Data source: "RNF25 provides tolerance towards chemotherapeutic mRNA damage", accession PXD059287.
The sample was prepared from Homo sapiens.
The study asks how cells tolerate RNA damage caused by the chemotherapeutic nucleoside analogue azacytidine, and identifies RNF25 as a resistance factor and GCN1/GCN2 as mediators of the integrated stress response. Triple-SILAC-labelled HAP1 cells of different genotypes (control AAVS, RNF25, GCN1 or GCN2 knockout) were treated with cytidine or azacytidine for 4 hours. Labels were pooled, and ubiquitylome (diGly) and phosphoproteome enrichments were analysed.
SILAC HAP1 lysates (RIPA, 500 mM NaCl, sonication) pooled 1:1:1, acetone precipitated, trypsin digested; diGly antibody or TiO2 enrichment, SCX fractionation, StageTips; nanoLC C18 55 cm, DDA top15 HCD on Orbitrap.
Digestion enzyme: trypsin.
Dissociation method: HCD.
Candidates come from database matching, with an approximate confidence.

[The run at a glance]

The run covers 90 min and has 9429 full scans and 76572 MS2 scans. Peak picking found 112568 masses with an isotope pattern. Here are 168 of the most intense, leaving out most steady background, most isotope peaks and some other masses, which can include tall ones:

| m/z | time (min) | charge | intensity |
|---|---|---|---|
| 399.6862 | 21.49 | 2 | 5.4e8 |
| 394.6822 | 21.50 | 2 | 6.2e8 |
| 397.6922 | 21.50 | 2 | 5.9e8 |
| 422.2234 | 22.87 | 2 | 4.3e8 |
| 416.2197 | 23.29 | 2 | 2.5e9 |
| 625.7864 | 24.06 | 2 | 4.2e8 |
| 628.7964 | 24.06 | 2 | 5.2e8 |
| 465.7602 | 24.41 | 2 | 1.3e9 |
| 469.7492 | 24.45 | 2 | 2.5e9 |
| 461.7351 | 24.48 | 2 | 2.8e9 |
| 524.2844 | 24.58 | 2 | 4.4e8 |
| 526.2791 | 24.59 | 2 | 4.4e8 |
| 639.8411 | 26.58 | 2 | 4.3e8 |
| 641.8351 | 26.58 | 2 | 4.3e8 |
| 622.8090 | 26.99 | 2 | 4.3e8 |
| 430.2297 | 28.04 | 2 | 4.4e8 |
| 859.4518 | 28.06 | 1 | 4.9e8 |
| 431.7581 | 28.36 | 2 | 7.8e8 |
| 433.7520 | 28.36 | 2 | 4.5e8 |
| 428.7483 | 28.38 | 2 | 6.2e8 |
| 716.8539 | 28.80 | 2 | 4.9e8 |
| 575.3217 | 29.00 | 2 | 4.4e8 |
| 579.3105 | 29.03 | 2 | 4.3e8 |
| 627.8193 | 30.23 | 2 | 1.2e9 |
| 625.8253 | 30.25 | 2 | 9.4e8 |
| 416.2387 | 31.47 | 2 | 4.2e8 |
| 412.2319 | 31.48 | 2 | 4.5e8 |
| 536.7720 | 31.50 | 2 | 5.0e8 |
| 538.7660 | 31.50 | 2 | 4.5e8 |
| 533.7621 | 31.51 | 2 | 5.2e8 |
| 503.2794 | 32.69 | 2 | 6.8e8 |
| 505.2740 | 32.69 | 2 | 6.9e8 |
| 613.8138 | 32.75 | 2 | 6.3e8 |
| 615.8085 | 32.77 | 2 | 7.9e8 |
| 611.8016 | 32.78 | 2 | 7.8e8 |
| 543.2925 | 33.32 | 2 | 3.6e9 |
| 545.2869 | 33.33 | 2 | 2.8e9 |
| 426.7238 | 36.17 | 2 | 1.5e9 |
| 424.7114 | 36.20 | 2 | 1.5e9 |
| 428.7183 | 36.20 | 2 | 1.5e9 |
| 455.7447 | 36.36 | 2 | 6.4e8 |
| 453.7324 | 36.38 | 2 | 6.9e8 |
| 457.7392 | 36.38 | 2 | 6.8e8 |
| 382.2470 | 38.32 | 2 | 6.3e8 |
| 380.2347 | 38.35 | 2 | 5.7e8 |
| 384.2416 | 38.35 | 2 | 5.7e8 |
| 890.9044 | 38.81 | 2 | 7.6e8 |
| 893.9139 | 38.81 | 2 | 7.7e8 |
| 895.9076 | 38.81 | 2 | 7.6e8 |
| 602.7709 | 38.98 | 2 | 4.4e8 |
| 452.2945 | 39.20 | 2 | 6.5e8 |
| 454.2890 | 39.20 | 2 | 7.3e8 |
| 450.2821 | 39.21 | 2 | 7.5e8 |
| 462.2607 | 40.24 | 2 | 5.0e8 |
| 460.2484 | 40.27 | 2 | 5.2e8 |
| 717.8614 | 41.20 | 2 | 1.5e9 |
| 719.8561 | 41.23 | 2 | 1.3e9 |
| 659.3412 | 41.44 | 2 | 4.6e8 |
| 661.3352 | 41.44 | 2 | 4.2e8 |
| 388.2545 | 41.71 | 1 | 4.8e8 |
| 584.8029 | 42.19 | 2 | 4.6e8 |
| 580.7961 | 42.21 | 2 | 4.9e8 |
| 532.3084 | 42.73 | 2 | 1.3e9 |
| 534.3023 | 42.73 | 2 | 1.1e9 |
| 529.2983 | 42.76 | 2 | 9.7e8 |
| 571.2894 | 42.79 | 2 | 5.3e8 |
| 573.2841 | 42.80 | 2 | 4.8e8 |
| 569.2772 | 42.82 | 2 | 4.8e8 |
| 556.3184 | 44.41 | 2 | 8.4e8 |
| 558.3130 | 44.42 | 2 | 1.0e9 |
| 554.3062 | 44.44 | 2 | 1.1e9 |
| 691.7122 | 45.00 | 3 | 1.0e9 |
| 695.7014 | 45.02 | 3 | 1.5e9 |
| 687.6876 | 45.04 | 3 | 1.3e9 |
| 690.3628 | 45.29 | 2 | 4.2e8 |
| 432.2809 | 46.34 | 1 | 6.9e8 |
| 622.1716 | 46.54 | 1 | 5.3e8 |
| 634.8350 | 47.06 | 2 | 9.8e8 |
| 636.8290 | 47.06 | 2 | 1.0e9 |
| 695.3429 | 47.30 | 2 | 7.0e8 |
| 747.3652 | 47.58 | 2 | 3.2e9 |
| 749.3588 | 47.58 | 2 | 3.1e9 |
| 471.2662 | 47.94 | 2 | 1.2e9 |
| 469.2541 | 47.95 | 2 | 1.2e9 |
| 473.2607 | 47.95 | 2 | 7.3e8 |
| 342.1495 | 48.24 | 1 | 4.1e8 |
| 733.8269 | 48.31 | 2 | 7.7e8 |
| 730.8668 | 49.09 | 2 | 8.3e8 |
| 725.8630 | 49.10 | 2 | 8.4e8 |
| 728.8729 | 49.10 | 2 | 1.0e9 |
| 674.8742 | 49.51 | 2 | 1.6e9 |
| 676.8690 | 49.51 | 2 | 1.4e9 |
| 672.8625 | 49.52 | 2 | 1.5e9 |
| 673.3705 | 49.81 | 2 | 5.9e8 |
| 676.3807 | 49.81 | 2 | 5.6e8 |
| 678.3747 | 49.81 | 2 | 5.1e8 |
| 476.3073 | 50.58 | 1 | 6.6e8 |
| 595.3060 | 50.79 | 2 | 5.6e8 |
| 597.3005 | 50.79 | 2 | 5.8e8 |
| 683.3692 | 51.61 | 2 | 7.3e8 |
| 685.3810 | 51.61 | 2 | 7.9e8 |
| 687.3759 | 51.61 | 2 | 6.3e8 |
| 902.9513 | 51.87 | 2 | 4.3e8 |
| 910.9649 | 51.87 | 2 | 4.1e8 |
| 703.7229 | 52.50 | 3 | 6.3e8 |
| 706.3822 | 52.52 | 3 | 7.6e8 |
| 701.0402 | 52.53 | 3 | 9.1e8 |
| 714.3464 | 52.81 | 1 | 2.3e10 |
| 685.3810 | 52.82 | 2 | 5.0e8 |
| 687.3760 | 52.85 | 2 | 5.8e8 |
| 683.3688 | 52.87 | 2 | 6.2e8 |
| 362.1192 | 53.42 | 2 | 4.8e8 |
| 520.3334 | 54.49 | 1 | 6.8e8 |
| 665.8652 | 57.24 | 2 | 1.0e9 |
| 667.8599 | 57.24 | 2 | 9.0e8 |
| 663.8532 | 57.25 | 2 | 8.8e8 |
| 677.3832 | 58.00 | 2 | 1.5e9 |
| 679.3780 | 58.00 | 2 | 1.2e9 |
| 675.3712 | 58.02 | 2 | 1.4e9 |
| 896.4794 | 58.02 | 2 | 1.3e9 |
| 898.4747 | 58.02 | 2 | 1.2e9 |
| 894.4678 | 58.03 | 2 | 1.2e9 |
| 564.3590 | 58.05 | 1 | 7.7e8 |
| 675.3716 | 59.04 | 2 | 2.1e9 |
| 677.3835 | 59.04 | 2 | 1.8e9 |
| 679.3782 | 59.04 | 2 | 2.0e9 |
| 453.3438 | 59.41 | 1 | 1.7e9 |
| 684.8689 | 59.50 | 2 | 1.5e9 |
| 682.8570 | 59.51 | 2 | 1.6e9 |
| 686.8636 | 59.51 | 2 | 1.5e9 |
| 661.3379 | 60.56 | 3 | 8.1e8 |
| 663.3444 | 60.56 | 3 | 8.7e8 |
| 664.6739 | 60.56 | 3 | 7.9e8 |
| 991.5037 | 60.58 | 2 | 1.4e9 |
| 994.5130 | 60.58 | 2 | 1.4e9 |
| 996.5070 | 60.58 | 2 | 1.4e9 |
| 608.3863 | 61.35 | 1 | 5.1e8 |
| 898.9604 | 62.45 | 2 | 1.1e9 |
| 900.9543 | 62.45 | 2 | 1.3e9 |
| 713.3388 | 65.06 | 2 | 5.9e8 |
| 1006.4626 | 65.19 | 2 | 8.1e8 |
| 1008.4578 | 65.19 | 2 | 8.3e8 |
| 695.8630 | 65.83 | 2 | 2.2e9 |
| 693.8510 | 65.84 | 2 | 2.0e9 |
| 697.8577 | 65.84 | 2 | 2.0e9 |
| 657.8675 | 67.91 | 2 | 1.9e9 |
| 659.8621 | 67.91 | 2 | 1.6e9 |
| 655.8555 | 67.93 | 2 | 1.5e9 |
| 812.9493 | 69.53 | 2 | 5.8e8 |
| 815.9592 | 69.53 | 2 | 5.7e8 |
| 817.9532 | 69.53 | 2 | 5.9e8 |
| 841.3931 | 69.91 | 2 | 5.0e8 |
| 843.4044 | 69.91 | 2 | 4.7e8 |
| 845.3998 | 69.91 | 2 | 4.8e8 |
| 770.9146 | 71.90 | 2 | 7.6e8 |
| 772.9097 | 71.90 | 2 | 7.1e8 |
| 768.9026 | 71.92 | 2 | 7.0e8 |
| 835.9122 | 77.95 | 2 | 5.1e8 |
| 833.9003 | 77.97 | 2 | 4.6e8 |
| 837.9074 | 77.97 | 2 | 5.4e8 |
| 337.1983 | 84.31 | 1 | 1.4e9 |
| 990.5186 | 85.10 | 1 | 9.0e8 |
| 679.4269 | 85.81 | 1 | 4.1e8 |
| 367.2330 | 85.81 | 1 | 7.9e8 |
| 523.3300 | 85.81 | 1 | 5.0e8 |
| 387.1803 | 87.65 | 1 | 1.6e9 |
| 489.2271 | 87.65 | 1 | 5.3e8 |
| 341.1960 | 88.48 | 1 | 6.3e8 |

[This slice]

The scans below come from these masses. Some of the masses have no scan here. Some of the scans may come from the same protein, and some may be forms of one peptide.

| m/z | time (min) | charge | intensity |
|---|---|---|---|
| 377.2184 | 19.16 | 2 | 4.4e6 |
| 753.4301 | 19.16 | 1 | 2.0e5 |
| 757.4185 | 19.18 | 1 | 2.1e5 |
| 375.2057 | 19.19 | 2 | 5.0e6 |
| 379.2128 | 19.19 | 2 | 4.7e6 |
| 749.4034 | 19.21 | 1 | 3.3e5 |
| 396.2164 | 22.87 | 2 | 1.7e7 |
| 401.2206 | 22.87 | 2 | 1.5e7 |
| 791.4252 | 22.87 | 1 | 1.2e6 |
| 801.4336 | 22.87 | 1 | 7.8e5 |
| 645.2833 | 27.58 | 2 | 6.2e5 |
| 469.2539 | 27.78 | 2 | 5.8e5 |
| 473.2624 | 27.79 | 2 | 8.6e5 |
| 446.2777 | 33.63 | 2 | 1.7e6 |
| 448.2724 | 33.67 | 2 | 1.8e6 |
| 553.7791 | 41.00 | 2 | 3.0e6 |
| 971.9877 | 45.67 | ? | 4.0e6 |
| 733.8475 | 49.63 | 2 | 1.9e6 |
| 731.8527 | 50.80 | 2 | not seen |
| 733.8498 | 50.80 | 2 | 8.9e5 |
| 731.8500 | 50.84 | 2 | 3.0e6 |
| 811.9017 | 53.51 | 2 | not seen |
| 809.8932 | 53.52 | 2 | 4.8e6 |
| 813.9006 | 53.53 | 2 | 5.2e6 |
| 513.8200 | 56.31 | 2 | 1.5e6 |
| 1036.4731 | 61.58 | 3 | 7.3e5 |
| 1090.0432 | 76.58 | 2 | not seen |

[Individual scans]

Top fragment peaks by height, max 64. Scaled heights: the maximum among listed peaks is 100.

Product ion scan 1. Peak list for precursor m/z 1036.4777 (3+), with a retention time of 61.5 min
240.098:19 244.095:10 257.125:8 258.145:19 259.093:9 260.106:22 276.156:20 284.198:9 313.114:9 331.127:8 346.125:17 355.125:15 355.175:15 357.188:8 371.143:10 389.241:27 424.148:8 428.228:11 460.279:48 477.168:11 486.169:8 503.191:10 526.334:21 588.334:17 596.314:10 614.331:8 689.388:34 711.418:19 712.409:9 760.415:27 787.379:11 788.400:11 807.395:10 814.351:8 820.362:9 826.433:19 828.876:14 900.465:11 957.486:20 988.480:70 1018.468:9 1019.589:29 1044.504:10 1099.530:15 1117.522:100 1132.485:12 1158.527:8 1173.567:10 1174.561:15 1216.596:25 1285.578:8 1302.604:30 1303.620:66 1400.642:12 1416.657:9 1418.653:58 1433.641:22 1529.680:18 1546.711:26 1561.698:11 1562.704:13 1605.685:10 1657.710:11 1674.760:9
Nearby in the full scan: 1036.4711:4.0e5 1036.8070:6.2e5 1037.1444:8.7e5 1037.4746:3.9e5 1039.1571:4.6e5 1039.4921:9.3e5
Top hit: AVIK[+114.0429]NADMSEEMQQDSVEC[+125.0477]ATQALEK (confidence 90%)
From: Dynein light chain 1, cytoplasmic (DYNLL1, P63167)
Peak annotations: 244.095 is internal QD, 257.125 is internal QQ, 258.145 is y(2)-H2O, 259.093 is internal EE, 260.106 is internal MQ, 276.156 is y(2), 284.198 is b(3), 313.114 is internal QDS-H2O, 331.127 is internal QDS, 346.125 is internal SEE, 357.188 is internal K[+114.0429]N, 389.241 is y(3), 428.228 is internal K[+114.0429]NA, 460.279 is y(4), 477.168 is internal MSEE, 503.191 is internal MQQD, 526.334 is b(4), 588.334 is y(5), 689.388 is y(6), 711.418 is b(6), 760.415 is y(7), 826.433 is b(7), 828.876 is y(14)-H2O 2+, 957.486 is b(8), 988.480 is y(8), 1044.504 is b(9), 1099.530 is y(9)-H2O, 1117.522 is y(9), 1132.485 is y(19)-H2O 2+, 1173.567 is b(10), 1216.596 is y(10), 1285.578 is b(11)-NH3, 1302.604 is b(11), 1303.620 is y(11), 1400.642 is y(12)-H2O, 1418.653 is y(12), 1433.641 is b(12), 1529.680 is y(13)-NH3, 1546.711 is y(13), 1561.698 is b(13), 1562.704 is b(13) isotope, 1674.760 is y(14)

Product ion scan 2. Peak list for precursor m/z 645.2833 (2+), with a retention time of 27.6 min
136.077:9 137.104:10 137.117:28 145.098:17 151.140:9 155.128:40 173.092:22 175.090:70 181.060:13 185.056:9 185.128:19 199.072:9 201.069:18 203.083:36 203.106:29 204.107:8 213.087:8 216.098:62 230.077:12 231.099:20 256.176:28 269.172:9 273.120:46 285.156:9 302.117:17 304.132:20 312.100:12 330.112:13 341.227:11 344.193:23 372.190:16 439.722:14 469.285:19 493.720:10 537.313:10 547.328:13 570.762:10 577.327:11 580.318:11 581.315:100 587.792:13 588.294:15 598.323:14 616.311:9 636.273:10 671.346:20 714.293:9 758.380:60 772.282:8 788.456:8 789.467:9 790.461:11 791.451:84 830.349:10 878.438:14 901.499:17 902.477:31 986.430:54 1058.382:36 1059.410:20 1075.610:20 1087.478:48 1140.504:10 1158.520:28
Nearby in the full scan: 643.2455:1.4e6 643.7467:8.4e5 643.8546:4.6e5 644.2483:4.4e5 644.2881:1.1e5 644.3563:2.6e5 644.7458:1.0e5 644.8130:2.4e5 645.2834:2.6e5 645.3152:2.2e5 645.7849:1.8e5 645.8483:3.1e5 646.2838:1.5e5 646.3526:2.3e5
Top hit: MATC[+125.0477]SSDQSVK[+8.0142] (confidence 90%)
From: Nucleoporin SEH1 (SEH1L, Q96EE3)
Peak annotations: 137.117 is y(1)-H2O, 155.128 is y(1), 175.090 is a(2), 203.083 is b(2), 304.132 is b(3), 341.227 is y(3), 469.285 is y(4), 493.720 is y(8) 2+, 570.762 is y(10)-H2O 2+, 636.273 is precursor-H2O 2+, 671.346 is y(6), 758.380 is y(7), 986.430 is y(8), 1087.478 is y(9), 1140.504 is y(10)-H2O, 1158.520 is y(10)

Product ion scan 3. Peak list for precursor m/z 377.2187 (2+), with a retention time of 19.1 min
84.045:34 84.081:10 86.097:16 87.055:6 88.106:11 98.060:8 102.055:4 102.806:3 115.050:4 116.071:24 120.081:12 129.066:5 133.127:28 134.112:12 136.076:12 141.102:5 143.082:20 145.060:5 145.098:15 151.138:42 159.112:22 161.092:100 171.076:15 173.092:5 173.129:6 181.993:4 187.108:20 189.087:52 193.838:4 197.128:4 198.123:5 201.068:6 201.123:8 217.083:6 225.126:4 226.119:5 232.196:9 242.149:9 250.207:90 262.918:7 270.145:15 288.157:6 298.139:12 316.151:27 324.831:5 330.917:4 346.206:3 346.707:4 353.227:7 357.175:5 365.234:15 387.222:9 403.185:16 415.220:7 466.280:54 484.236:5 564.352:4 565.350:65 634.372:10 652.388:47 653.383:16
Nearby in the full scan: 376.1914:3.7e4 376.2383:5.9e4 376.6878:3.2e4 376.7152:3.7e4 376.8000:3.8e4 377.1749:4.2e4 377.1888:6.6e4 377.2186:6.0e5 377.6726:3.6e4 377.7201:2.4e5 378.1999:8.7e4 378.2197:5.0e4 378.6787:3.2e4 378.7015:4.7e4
Top hit: TSVTDVK[+4.0251] (confidence 99%)
From: Nucleoporin SEH1 (SEH1L, Q96EE3)
Peak annotations: 133.127 is y(1)-H2O, 134.112 is y(1)-NH3, 151.138 is y(1), 159.112 is internal SV-CO, 161.092 is a(2), 171.076 is b(2)-H2O, 173.129 is internal VT-CO, 187.108 is internal SV, 189.087 is b(2), 201.123 is internal VT, 217.083 is internal TD, 232.196 is y(2)-H2O, 250.207 is y(2), 270.145 is b(3)-H2O, 288.157 is b(3), 298.139 is internal VTD-H2O, 316.151 is internal VTD, 365.234 is y(3), 403.185 is internal SVTD, 415.220 is internal VTDV, 466.280 is y(4), 565.350 is y(5), 634.372 is y(6)-H2O, 652.388 is y(6)

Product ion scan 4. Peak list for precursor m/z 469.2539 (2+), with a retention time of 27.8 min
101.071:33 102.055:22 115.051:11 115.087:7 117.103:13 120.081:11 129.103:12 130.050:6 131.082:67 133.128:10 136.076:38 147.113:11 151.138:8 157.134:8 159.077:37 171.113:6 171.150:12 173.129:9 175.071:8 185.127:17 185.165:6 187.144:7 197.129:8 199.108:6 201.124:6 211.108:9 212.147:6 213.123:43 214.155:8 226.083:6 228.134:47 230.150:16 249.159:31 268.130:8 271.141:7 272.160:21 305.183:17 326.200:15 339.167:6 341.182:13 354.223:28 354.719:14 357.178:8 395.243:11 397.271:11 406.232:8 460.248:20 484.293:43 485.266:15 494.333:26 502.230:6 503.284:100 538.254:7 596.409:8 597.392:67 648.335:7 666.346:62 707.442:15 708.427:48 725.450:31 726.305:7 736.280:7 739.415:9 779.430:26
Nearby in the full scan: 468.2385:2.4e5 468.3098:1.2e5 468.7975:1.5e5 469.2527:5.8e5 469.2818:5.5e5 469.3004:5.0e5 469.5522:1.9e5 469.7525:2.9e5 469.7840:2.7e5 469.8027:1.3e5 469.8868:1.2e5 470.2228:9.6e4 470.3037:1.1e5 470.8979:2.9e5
Top hit: SAIYPTSAK (confidence 99%)
From: Mitochondrial peptide methionine sulfoxide reductase (MSRA, Q9UJ68)
Peak annotations: 129.103 is y(1)-H2O, 131.082 is a(2), 136.076 is Imm-Y, 147.113 is y(1), 159.077 is b(2), 201.124 is y(2)-NH3, 272.160 is b(3), 305.183 is y(3), 357.178 is internal PTSA, 406.232 is y(4), 460.248 is precursor-H2O 2+, 503.284 is y(5), 648.335 is y(6)-H2O, 666.346 is y(6), 779.430 is y(7)

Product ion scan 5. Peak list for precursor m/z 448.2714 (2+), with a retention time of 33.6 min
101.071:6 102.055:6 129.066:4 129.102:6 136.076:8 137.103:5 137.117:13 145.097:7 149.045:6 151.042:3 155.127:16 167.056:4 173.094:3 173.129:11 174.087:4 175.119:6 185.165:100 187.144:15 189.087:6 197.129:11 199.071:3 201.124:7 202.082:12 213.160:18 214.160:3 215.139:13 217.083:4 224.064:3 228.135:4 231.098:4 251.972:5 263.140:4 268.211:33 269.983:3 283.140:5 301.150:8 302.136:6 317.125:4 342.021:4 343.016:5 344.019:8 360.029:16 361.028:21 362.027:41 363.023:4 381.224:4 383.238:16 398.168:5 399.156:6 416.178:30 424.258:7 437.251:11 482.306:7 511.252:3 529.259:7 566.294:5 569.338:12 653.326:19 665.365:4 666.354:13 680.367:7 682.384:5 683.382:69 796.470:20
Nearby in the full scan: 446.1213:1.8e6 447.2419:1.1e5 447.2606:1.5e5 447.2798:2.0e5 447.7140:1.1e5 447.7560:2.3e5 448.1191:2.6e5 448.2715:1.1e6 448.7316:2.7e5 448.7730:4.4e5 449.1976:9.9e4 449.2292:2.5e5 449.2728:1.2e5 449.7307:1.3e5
Top hit: VINSVDIK[+8.0142] (confidence 99%)
From: WD repeat-containing protein 1 (WDR1, O75083)
Peak annotations: 137.117 is y(1)-H2O, 155.127 is y(1), 174.087 is internal NS-CO, 185.165 is a(2), 202.082 is internal NS, 213.160 is b(2), 228.135 is internal IN, 268.211 is y(2), 283.140 is internal NSV-H2O, 301.150 is internal NSV, 302.136 is internal SVD, 383.238 is y(3), 416.178 is internal NSVD, 482.306 is y(4), 569.338 is y(5), 665.365 is y(6)-H2O, 666.354 is y(6)-NH3, 683.382 is y(6), 796.470 is y(7)

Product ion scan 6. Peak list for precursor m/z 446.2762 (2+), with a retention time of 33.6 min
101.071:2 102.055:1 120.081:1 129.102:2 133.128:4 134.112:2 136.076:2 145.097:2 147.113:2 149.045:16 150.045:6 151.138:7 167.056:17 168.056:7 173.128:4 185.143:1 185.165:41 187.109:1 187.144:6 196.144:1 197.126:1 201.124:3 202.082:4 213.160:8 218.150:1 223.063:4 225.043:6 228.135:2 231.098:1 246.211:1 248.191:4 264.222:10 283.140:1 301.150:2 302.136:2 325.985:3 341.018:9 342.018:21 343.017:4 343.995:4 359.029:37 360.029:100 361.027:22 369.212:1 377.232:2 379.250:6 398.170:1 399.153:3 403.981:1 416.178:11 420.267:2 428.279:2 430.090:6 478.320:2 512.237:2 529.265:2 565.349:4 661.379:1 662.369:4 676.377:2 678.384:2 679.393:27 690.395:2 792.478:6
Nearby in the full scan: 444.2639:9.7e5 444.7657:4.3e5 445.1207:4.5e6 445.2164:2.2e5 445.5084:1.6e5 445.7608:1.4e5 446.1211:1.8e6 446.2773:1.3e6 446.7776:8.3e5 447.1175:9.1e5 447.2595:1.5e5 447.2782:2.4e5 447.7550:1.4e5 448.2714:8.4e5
Against scan 5, the neutral mass is about 3.99 Da lighter. Shared peaks include that scan's b(2). Shifted by that mass: scan 5's y(1) to 151.138, y(2) to 264.222, y(3) to 379.250, y(4) to 478.320, y(5) to 565.349.
Top hit: VINSVDIK[+4.0251] (confidence 99%)
From: WD repeat-containing protein 1 (WDR1, O75083)
Peak annotations: 133.128 is y(1)-H2O, 134.112 is y(1)-NH3, 151.138 is y(1), 185.165 is a(2), 213.160 is b(2), 246.211 is y(2)-H2O, 264.222 is y(2), 283.140 is internal NSV-H2O, 301.150 is internal NSV, 302.136 is internal SVD, 379.250 is y(3), 416.178 is internal NSVD, 478.320 is y(4), 565.349 is y(5), 661.379 is y(6)-H2O, 662.369 is y(6)-NH3, 679.393 is y(6), 792.478 is y(7)

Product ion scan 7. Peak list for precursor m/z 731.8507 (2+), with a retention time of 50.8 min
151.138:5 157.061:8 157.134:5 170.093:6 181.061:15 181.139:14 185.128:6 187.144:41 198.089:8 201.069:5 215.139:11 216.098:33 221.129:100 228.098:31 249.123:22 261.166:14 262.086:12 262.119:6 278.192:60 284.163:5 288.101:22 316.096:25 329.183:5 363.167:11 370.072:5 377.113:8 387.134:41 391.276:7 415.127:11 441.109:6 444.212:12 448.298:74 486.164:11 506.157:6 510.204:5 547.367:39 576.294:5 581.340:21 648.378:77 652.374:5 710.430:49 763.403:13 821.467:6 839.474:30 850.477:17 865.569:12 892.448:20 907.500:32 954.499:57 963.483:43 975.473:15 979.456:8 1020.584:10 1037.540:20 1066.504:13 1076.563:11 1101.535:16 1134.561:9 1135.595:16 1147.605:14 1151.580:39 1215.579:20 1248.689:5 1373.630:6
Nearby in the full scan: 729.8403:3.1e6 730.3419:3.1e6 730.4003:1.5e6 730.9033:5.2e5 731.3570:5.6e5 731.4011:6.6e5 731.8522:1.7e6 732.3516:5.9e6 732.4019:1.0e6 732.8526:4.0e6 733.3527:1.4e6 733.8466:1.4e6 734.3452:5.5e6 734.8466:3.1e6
Top hit: SC[+125.0477]ALAEDPQELR[+6.0201] (confidence 90%)
From: Cell division cycle and apoptosis regulator protein 1 (CCAR1, Q8IX12)
Peak annotations: 181.139 is y(1), 288.101 is a(2), 316.096 is b(2), 387.134 is b(3), 648.378 is y(5), 763.403 is y(6), 892.448 is y(7), 963.483 is y(8), 1076.563 is y(9), 1147.605 is y(10)

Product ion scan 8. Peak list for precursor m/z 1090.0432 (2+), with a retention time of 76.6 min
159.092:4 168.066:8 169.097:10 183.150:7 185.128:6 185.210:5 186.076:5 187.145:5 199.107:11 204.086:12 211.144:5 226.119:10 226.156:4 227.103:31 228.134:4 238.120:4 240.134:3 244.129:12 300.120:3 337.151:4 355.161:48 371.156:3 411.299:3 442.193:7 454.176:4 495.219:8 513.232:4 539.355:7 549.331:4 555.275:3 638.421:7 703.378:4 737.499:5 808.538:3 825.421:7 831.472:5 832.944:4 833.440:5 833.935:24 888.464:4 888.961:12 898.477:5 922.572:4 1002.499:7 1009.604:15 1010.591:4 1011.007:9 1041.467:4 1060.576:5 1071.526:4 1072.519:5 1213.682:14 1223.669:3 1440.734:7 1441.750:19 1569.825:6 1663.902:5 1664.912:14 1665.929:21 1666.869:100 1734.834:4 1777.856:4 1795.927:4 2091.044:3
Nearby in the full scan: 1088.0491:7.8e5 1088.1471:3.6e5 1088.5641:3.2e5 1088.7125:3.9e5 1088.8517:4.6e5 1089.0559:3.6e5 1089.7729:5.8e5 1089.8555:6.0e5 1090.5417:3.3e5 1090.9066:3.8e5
Top hit: GTPEQPQC[+125.0477]GFSNAVVQILR[+10.0083] (confidence 90%)
From: Glutaredoxin-related protein 5, mitochondrial (GLRX5, Q86SX6)
Peak annotations: 185.128 is y(1), 199.107 is internal TP, 226.119 is internal QP, 227.103 is internal PE, 228.134 is a(3), 238.120 is b(3)-H2O, 337.151 is internal PEQ-H2O, 355.161 is internal PEQ, 411.299 is y(3), 454.176 is internal PQC[+125.0477], 495.219 is b(5)-H2O, 513.232 is b(5), 539.355 is y(4), 638.421 is y(5), 737.499 is y(6), 808.538 is y(7), 825.421 is y(14)-NH3 2+, 833.935 is y(14) 2+, 888.961 is y(15)-H2O 2+, 922.572 is y(8), 1002.499 is y(17)-NH3 2+, 1009.604 is y(9), 1011.007 is y(17) 2+, 1213.682 is y(11), 1441.750 is y(12), 1569.825 is y(13), 1666.869 is y(14)

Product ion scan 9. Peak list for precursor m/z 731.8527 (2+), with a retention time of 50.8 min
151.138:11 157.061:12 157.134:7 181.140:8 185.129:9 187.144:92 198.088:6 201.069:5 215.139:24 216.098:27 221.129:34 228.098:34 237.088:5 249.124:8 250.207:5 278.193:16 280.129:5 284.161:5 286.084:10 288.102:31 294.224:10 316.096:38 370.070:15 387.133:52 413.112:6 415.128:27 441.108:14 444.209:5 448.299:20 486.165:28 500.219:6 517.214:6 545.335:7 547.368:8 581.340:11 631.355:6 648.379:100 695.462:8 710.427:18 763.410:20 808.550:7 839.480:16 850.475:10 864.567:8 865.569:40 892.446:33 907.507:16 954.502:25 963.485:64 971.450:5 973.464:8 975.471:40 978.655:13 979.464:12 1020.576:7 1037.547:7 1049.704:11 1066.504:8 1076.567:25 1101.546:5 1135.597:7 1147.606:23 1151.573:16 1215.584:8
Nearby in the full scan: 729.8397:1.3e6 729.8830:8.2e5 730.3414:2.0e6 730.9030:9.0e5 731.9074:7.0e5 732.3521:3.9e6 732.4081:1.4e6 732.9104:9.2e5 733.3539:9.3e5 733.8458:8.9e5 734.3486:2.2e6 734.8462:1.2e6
The same precursor as scan 7 and at about the same time. The peaks in common include that scan's b(3), y(1), y(5), y(6), y(7), y(8), y(9) and y(10).
Top hit: SC[+125.0477]ALAEDPQELR[+6.0201] (confidence 90%)
From: Cell division cycle and apoptosis regulator protein 1 (CCAR1, Q8IX12)
Peak annotations: 181.140 is y(1), 288.102 is a(2), 294.224 is y(2), 316.096 is b(2), 387.133 is b(3), 500.219 is b(4), 631.355 is y(5)-NH3, 648.379 is y(5), 763.410 is y(6), 892.446 is y(7), 963.485 is y(8), 1076.567 is y(9), 1147.606 is y(10)

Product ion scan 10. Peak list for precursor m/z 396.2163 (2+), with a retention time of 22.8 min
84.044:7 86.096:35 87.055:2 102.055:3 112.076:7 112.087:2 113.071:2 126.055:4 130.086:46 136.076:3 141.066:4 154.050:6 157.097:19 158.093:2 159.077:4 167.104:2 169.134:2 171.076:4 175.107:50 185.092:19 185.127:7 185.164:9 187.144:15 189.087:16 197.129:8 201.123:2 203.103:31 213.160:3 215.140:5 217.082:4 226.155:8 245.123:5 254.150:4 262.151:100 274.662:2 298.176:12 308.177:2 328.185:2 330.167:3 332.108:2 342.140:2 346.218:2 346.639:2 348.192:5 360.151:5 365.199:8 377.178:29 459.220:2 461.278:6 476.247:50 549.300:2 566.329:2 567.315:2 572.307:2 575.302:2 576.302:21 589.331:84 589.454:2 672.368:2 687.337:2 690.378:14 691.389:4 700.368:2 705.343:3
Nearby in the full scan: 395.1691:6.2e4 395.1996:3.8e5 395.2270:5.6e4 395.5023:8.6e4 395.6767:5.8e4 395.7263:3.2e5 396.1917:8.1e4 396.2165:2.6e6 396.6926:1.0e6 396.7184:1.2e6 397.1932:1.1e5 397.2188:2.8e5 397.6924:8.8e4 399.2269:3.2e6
Top hit: TTLVDSR (confidence 99%)
From: Nucleoporin SEH1 (SEH1L, Q96EE3)
Peak annotations: 86.096 is Imm-L/I, 112.087 is Imm-R-NH3, 158.093 is y(1)-NH3, 175.107 is a(2), 185.092 is b(2)-H2O, 185.164 is internal LV-CO, 187.144 is internal TL-CO, 197.129 is internal TL-H2O, 203.103 is b(2), 213.160 is internal LV, 215.140 is internal TL, 245.123 is y(2)-NH3, 262.151 is y(2), 298.176 is b(3)-H2O, 328.185 is internal LVD, 360.151 is y(3)-NH3, 377.178 is y(3), 459.220 is y(4)-NH3, 476.247 is y(4), 572.307 is y(5)-NH3, 589.331 is y(5), 672.368 is y(6)-H2O, 690.378 is y(6)

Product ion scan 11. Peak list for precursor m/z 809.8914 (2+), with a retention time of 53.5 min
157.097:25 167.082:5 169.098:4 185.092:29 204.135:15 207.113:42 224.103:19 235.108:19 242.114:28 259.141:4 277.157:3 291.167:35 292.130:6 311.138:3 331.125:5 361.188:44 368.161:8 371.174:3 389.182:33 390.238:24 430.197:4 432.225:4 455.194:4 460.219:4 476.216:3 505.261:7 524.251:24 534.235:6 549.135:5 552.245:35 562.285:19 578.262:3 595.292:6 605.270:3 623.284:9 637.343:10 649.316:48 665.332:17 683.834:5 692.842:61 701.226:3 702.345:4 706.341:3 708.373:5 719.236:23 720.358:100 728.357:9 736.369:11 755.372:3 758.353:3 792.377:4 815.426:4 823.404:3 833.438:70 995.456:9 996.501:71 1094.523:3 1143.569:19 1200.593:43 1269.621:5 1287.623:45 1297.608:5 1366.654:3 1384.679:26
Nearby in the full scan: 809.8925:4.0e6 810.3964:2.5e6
Top hit: YAPSGFYIASGDVSGK (confidence 99%)
From: WD repeat-containing protein 1 (WDR1, O75083)
Peak annotations: 157.097 is internal PS-CO, 167.082 is internal PS-H2O, 169.098 is internal AP, 185.092 is internal PS, 204.135 is y(2), 207.113 is a(2), 224.103 is internal PSG-H2O, 235.108 is b(2), 242.114 is internal PSG, 277.157 is internal YI, 291.167 is y(3), 292.130 is internal SGF, 311.138 is internal FY, 331.125 is internal ASGD, 368.161 is internal GFY, 389.182 is internal PSGF, 390.238 is y(4), 455.194 is internal SGFY, 476.216 is b(5), 505.261 is y(5), 552.245 is internal PSGFY, 562.285 is y(6), 595.292 is a(6), 605.270 is b(6)-H2O, 623.284 is b(6), 649.316 is y(7), 665.332 is internal PSGFYI, 683.834 is y(14)-H2O 2+, 692.842 is y(14) 2+, 702.345 is y(8)-H2O, 720.358 is y(8), 728.357 is y(15) 2+, 815.426 is y(9)-H2O, 833.438 is y(9), 996.501 is y(10), 1143.569 is y(11), 1200.593 is y(12), 1269.621 is y(13)-H2O, 1287.623 is y(13), 1384.679 is y(14)

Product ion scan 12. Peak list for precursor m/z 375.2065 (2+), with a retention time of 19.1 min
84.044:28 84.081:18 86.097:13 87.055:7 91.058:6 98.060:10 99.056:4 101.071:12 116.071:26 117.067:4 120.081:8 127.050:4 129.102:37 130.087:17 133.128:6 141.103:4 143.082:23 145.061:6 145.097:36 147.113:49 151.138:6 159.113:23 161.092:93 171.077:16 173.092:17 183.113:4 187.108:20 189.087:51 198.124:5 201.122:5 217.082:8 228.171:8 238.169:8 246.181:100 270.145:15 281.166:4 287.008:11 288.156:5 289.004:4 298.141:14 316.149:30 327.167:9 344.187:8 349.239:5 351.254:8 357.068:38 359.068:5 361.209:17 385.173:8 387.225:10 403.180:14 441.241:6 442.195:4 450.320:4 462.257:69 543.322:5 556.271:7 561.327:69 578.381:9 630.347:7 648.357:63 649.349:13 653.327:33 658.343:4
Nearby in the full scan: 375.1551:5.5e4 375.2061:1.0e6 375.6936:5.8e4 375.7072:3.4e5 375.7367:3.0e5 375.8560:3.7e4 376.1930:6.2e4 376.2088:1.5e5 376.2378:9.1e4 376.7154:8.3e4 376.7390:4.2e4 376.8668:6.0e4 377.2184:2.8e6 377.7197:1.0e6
Against scan 3, this peptide measures about 4.02 Da lighter. Recurring here: that scan's b(2) and b(3). Moved by the same mass: scan 3's y(1) to 147.113, y(2) to 246.181, y(3) to 361.209, y(4) to 462.257, y(5) to 561.327.
Top hit: TSVTDVK (confidence 99%)
From: Nucleoporin SEH1 (SEH1L, Q96EE3)
Peak annotations: 84.081 is Imm-K-NH3, 129.102 is y(1)-H2O, 130.087 is y(1)-NH3, 147.113 is y(1), 159.113 is internal SV-CO, 161.092 is a(2), 171.077 is b(2)-H2O, 183.113 is internal VT-H2O, 187.108 is internal SV, 189.087 is b(2), 201.122 is internal VT, 217.082 is internal TD, 228.171 is y(2)-H2O, 246.181 is y(2), 270.145 is b(3)-H2O, 281.166 is y(5) 2+, 288.156 is b(3), 298.141 is internal VTD-H2O, 316.149 is internal VTD, 361.209 is y(3), 462.257 is y(4), 561.327 is y(5), 630.347 is y(6)-H2O, 648.357 is y(6)

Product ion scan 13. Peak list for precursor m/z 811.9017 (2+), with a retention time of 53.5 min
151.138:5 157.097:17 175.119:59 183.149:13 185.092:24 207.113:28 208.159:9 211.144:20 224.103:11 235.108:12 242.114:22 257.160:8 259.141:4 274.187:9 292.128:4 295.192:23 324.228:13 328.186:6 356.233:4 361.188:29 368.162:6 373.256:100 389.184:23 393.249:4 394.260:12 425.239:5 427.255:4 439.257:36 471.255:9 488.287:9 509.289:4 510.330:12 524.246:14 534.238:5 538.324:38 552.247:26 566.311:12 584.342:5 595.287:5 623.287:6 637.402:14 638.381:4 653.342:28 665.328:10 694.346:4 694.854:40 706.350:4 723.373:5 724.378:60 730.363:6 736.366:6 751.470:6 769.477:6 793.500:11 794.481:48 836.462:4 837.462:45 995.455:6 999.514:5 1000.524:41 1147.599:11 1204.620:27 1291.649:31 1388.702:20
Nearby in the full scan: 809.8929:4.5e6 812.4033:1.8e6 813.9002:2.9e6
Compared with scan 11, this peptide measures about 4.02 Da heavier. Shared peaks include scan 11's b(2) and b(6). Moved by the same mass: that scan's y(2) to 208.159, y(3) to 295.192, y(4) to 394.260, y(5) to 509.289, y(6) to 566.311.
Top hit: YAPSGFYIASGDVSGK[+4.0251] (confidence 99%)
From: WD repeat-containing protein 1 (WDR1, O75083)
Peak annotations: 151.138 is y(1), 207.113 is a(2), 208.159 is y(2), 224.103 is internal PSG-H2O, 235.108 is b(2), 242.114 is internal PSG, 292.128 is internal SGF, 295.192 is y(3), 368.162 is internal GFY, 389.184 is internal PSGF, 394.260 is y(4), 509.289 is y(5), 552.247 is internal PSGFY, 566.311 is y(6), 595.287 is a(6), 623.287 is b(6), 653.342 is y(7), 665.328 is internal PSGFYI, 694.854 is y(14) 2+, 724.378 is y(8), 837.462 is y(9), 1000.524 is y(10), 1147.599 is y(11), 1204.620 is y(12), 1291.649 is y(13), 1388.702 is y(14)

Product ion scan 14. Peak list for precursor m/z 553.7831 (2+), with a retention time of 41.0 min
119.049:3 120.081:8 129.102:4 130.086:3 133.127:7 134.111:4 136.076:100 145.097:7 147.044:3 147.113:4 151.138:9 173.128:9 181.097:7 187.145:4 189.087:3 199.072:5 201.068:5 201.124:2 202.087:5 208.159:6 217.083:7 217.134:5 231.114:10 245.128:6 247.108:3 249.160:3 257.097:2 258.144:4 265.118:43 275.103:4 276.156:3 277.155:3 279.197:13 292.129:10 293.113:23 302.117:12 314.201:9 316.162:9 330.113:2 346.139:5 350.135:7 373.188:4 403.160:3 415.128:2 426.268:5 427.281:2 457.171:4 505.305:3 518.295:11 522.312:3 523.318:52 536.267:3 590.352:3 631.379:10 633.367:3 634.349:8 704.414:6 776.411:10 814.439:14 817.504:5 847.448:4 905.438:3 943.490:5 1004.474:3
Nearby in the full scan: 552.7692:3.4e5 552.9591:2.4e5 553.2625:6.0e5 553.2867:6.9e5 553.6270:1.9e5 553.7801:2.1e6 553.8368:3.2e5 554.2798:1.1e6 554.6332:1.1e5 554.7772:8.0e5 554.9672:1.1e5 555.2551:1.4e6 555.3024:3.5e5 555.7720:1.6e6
Top hit: YEYQPFAGK[+4.0251] (confidence 90%)
From: WD repeat-containing protein 1 (WDR1, O75083)
Peak annotations: 120.081 is Imm-F, 133.127 is y(1)-H2O, 134.111 is y(1)-NH3, 136.076 is Imm-Y, 151.138 is y(1), 208.159 is y(2), 217.134 is internal PF-CO, 245.128 is internal PF, 265.118 is a(2), 275.103 is b(2)-H2O, 279.197 is y(3), 292.129 is internal YQ, 293.113 is b(2), 373.188 is internal QPF, 426.268 is y(4), 523.318 is y(5), 634.349 is y(6)-NH3, 814.439 is y(7), 943.490 is y(8)

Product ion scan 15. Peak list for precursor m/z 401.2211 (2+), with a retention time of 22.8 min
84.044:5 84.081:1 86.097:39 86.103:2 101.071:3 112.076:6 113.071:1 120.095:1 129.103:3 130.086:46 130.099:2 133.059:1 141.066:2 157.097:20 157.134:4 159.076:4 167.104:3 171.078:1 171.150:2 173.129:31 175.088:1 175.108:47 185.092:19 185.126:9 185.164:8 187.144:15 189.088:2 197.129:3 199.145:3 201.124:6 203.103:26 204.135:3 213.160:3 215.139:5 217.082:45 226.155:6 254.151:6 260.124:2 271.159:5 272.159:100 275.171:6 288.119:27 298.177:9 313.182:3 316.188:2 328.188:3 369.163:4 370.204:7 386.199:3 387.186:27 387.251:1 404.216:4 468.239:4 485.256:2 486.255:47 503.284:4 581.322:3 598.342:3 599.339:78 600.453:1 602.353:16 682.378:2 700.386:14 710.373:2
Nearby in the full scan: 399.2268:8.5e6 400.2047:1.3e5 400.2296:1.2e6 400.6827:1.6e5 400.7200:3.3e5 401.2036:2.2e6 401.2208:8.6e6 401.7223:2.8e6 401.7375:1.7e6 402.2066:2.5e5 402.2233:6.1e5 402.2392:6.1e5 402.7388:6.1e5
Against scan 10, this peptide measures about 10.01 Da heavier. The peaks in common include scan 10's b(2). Shifted by that mass: scan 10's y(2) to 272.159, y(3) to 387.186, y(4) to 486.255, y(5) to 599.339, y(6) to 700.386.
Top hit: TTLVDSR[+10.0083] (confidence 99%)
From: Nucleoporin SEH1 (SEH1L, Q96EE3)
Peak annotations: 86.097 is Imm-L/I, 175.108 is a(2), 185.092 is b(2)-H2O, 185.126 is y(1), 185.164 is internal LV-CO, 187.144 is internal TL-CO, 197.129 is internal TL-H2O, 203.103 is b(2), 213.160 is internal LV, 215.139 is internal TL, 254.151 is y(2)-H2O, 272.159 is y(2), 298.177 is b(3)-H2O, 316.188 is b(3), 328.188 is internal LVD, 387.186 is y(3), 486.255 is y(4), 599.339 is y(5), 682.378 is y(6)-H2O, 700.386 is y(6)

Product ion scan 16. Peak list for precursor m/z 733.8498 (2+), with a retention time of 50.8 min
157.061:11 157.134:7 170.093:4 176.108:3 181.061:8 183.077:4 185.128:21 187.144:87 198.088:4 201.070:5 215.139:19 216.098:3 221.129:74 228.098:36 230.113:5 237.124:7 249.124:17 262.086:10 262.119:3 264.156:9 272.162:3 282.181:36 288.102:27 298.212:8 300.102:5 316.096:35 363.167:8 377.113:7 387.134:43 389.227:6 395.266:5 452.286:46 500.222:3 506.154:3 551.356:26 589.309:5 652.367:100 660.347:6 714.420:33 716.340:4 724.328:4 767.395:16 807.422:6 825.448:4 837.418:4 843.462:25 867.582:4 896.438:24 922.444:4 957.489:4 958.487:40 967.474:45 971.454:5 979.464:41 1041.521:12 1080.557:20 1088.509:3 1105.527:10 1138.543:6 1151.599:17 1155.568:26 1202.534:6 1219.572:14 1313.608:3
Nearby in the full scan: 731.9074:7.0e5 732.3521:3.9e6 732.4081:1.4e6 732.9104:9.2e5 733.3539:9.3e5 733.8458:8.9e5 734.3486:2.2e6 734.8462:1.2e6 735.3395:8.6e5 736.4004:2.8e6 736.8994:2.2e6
Compared with scan 9, this peptide measures about 3.99 Da heavier. Shared peaks include scan 9's b(2), b(3) and b(4). Shifted by that mass: scan 9's y(1) to 185.128, y(2) to 298.212, y(5) to 652.367, y(6) to 767.395, y(7) to 896.438.
Top hit: SC[+125.0477]ALAEDPQELR[+10.0083] (confidence 90%)
From: Cell division cycle and apoptosis regulator protein 1 (CCAR1, Q8IX12)
Peak annotations: 185.128 is y(1), 288.102 is a(2), 298.212 is y(2), 316.096 is b(2), 387.134 is b(3), 500.222 is b(4), 652.367 is y(5), 767.395 is y(6), 896.438 is y(7), 967.474 is y(8), 1080.557 is y(9), 1151.599 is y(10)

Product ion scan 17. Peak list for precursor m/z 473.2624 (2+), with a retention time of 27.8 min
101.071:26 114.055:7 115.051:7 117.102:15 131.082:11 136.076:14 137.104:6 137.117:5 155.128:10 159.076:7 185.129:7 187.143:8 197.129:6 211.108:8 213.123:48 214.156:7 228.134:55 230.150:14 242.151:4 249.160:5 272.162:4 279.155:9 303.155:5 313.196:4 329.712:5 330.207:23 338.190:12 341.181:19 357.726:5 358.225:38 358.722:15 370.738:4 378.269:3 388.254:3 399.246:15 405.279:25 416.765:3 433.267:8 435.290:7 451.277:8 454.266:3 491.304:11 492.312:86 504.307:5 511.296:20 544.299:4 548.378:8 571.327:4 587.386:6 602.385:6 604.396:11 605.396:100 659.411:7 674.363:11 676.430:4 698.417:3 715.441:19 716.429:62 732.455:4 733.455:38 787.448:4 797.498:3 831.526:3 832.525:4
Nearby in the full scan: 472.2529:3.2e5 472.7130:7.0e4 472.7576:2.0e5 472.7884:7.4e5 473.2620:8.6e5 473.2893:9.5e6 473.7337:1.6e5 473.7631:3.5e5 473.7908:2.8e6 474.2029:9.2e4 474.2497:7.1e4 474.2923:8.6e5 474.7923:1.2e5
Compared with scan 4, the neutral mass is about 8.02 Da heavier. The peaks in common include that scan's b(2) and b(3). Shifted by that mass: scan 4's y(1) to 155.128, y(3) to 313.196, y(5) to 511.296, y(6) to 674.363, y(7) to 787.448.
Top hit: SAIYPTSAK[+8.0142] (confidence 55%)
From: Mitochondrial peptide methionine sulfoxide reductase (MSRA, Q9UJ68), if the peptide is right
Peak annotations: 131.082 is a(2), 136.076 is Imm-Y, 137.117 is y(1)-H2O, 155.128 is y(1), 159.076 is b(2), 272.162 is b(3), 313.196 is y(3), 511.296 is y(5), 674.363 is y(6), 787.448 is y(7)

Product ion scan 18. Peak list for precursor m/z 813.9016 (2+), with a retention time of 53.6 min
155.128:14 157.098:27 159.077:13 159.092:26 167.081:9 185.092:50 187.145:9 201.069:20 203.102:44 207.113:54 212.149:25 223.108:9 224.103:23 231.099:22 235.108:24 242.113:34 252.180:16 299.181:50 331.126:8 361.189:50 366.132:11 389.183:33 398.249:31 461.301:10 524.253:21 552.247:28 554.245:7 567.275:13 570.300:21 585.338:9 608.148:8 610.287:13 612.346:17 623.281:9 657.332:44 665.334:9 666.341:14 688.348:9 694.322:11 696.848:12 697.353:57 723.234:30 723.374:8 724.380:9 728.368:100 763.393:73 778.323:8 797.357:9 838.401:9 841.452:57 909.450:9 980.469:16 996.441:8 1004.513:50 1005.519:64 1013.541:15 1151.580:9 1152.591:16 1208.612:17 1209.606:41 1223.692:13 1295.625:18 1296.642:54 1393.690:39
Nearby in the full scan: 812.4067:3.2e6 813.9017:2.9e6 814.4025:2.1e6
Relative to scan 11, this peptide measures about 8.02 Da heavier. The peaks in common include scan 11's b(2) and b(6). Moved by the same mass: that scan's y(2) to 212.149, y(3) to 299.181, y(4) to 398.249, y(6) to 570.300, y(7) to 657.332.
Top hit: YAPSGFYIASGDVSGK[+8.0142] (confidence 99%)
From: WD repeat-containing protein 1 (WDR1, O75083)
Peak annotations: 155.128 is y(1), 207.113 is a(2), 212.149 is y(2), 224.103 is internal PSG-H2O, 235.108 is b(2), 242.113 is internal PSG, 299.181 is y(3), 331.126 is internal ASGD, 389.183 is internal PSGF, 398.249 is y(4), 552.247 is internal PSGFY, 570.300 is y(6), 623.281 is b(6), 657.332 is y(7), 665.334 is internal PSGFYI, 696.848 is y(14) 2+, 728.368 is y(8), 841.452 is y(9), 1004.513 is y(10), 1151.580 is y(11), 1208.612 is y(12), 1295.625 is y(13)

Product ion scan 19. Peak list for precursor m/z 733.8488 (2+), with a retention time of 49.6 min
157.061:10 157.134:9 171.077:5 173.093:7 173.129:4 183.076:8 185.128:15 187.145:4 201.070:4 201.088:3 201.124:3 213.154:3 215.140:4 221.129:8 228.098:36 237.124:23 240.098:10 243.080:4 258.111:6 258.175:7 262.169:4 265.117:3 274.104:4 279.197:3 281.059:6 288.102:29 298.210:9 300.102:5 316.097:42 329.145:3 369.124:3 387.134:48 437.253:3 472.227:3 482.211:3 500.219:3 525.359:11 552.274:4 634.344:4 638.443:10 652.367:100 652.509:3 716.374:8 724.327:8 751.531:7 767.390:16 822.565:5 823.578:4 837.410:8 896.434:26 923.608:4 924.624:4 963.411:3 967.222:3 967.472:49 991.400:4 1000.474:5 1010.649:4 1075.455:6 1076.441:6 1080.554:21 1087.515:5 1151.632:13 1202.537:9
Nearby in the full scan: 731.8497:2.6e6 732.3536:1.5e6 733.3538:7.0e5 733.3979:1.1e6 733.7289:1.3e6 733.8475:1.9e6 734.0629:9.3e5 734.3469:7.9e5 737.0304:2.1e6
Same precursor as scan 16. The peaks in common include scan 16's b(4), y(1), y(2), y(5), y(6), y(7), y(8) and y(9).
Top hit: SC[+125.0477]ALAEDPQELR[+10.0083] (confidence 90%)
From: Cell division cycle and apoptosis regulator protein 1 (CCAR1, Q8IX12)
Peak annotations: 173.093 is internal AE-CO, 183.076 is internal AE-H2O, 185.128 is y(1), 201.088 is internal AE, 240.098 is internal QE-H2O, 258.111 is internal QE, 288.102 is a(2), 298.210 is y(2), 300.102 is internal C[+125.0477]A, 316.097 is b(2), 369.124 is b(3)-H2O, 387.134 is b(3), 482.211 is b(4)-H2O, 500.219 is b(4), 652.367 is y(5), 767.390 is y(6), 896.434 is y(7), 967.472 is y(8), 1080.554 is y(9)

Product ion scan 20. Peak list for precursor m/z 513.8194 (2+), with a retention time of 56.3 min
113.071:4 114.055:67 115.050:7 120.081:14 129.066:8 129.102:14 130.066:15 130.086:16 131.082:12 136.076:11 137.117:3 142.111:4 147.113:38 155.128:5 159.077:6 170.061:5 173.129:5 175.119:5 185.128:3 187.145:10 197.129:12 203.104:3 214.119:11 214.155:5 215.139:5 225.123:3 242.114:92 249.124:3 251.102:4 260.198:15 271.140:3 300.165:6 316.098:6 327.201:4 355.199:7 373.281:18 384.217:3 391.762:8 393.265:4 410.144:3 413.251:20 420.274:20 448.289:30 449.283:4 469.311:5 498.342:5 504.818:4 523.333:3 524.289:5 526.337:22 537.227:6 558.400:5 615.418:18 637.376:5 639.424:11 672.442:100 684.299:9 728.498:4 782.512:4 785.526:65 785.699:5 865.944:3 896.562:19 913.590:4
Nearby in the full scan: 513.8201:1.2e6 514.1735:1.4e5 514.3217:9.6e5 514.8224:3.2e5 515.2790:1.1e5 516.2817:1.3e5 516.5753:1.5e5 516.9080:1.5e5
Top hit: [+42.0106]-AQLGK[+114.0429]LLK (confidence 99%)
From: NEDD8-activating enzyme E1 regulatory subunit (NAE1, Q13564)
Peak annotations: 114.055 is b(1), 129.102 is y(1)-H2O, 130.086 is y(1)-NH3, 147.113 is y(1), 214.119 is a(2), 242.114 is b(2), 260.198 is y(2), 300.165 is internal GK[+114.0429], 327.201 is a(3), 355.199 is b(3), 373.281 is y(3), 393.265 is y(6) 2+, 413.251 is internal LGK[+114.0429], 469.311 is internal K[+114.0429]LL, 504.818 is precursor-H2O 2+, 526.337 is internal LGK[+114.0429]L, 615.418 is y(4), 672.442 is y(5), 785.526 is y(6), 896.562 is y(7)-NH3, 913.590 is y(7)

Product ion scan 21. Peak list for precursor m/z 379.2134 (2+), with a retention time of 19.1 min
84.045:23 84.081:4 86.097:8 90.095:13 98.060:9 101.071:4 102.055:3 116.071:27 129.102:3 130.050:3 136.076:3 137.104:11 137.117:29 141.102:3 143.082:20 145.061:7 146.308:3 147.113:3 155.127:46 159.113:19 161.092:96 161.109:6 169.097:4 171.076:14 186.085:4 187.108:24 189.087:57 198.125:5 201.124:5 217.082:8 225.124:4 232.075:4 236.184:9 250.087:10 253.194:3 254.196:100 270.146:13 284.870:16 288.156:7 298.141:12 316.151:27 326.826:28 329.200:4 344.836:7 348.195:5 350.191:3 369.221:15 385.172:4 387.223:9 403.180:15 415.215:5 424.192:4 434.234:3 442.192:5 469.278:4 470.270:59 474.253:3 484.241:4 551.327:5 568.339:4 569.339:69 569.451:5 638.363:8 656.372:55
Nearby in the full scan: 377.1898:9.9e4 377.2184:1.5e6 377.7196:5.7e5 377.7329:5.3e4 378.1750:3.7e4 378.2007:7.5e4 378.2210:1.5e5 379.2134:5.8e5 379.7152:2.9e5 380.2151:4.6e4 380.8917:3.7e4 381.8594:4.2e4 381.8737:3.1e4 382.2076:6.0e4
Relative to scan 12, the neutral mass is about 8.01 Da heavier. The peaks in common include scan 12's b(2) and b(3). Shifted by that mass: scan 12's y(1) to 155.127, y(2) to 254.196, y(3) to 369.221, y(4) to 470.270, y(5) to 569.339.
Top hit: TSVTDVK[+8.0142] (confidence 99%)
From: Nucleoporin SEH1 (SEH1L, Q96EE3)
Peak annotations: 137.117 is y(1)-H2O, 155.127 is y(1), 159.113 is internal SV-CO, 161.092 is a(2), 169.097 is internal SV-H2O, 171.076 is b(2)-H2O, 187.108 is internal SV, 189.087 is b(2), 201.124 is internal VT, 217.082 is internal TD, 236.184 is y(2)-H2O, 254.196 is y(2), 270.146 is b(3)-H2O, 288.156 is b(3), 298.141 is internal VTD-H2O, 316.151 is internal VTD, 369.221 is y(3), 403.180 is internal SVTD, 470.270 is y(4), 551.327 is y(5)-H2O, 569.339 is y(5), 638.363 is y(6)-H2O, 656.372 is y(6)

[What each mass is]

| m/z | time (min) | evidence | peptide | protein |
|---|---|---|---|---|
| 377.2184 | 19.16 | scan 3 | TSVTDVK[+4.0251] | SEH1L |
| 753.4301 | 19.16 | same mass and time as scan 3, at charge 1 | TSVTDVK[+4.0251] | SEH1L |
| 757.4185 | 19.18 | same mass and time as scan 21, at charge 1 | TSVTDVK[+8.0142] | SEH1L |
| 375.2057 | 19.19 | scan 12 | TSVTDVK | SEH1L |
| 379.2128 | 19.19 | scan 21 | TSVTDVK[+8.0142] | SEH1L |
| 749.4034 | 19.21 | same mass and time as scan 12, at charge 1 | TSVTDVK | SEH1L |
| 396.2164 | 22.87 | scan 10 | TTLVDSR | SEH1L |
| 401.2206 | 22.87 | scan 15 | TTLVDSR[+10.0083] | SEH1L |
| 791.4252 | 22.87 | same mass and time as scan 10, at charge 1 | TTLVDSR | SEH1L |
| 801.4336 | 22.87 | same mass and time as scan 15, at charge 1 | TTLVDSR[+10.0083] | SEH1L |
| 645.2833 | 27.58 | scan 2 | MATC[+125.0477]SSDQSVK[+8.0142] | SEH1L |
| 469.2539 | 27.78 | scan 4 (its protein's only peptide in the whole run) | SAIYPTSAK | MSRA (rests on one peptide) |
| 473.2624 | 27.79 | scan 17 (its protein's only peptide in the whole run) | SAIYPTSAK[+8.0142] (uncertain) | MSRA, if the peptide is right (rests on one peptide) |
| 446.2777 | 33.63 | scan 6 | VINSVDIK[+4.0251] | WDR1 |
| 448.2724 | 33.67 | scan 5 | VINSVDIK[+8.0142] | WDR1 |
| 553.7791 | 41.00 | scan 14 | YEYQPFAGK[+4.0251] | WDR1 |
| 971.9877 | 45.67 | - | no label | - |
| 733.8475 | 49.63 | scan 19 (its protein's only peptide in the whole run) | SC[+125.0477]ALAEDPQELR[+10.0083] | CCAR1 (rests on one peptide) |
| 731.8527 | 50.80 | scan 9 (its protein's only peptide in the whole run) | SC[+125.0477]ALAEDPQELR[+6.0201] | CCAR1 (rests on one peptide) |
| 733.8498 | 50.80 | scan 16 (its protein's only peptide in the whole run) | SC[+125.0477]ALAEDPQELR[+10.0083] | CCAR1 (rests on one peptide) |
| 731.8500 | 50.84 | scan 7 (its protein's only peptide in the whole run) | SC[+125.0477]ALAEDPQELR[+6.0201] | CCAR1 (rests on one peptide) |
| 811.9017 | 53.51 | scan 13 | YAPSGFYIASGDVSGK[+4.0251] | WDR1 |
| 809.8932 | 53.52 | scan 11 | YAPSGFYIASGDVSGK | WDR1 |
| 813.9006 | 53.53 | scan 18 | YAPSGFYIASGDVSGK[+8.0142] | WDR1 |
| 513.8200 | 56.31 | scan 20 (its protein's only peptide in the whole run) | [+42.0106]-AQLGK[+114.0429]LLK | NAE1 (rests on one peptide) |
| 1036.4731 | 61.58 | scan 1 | AVIK[+114.0429]NADMSEEMQQDSVEC[+125.0477]ATQALEK | DYNLL1 |
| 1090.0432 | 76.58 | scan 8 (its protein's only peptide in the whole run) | GTPEQPQC[+125.0477]GFSNAVVQILR[+10.0083] | GLRX5 (rests on one peptide) |

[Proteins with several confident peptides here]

- Scans 2, 3, 10, 12, 15 and 21: 3 peptides of Nucleoporin SEH1 (SEH1L, Q96EE3). These scans cover residues 27-37 and 107-120 of its 360 residues.
- Scans 5, 6, 11, 13, 14 and 18: 3 peptides of WD repeat-containing protein 1 (WDR1, O75083). These scans cover residues 66-81, 96-104 and 148-155 of its 606 residues.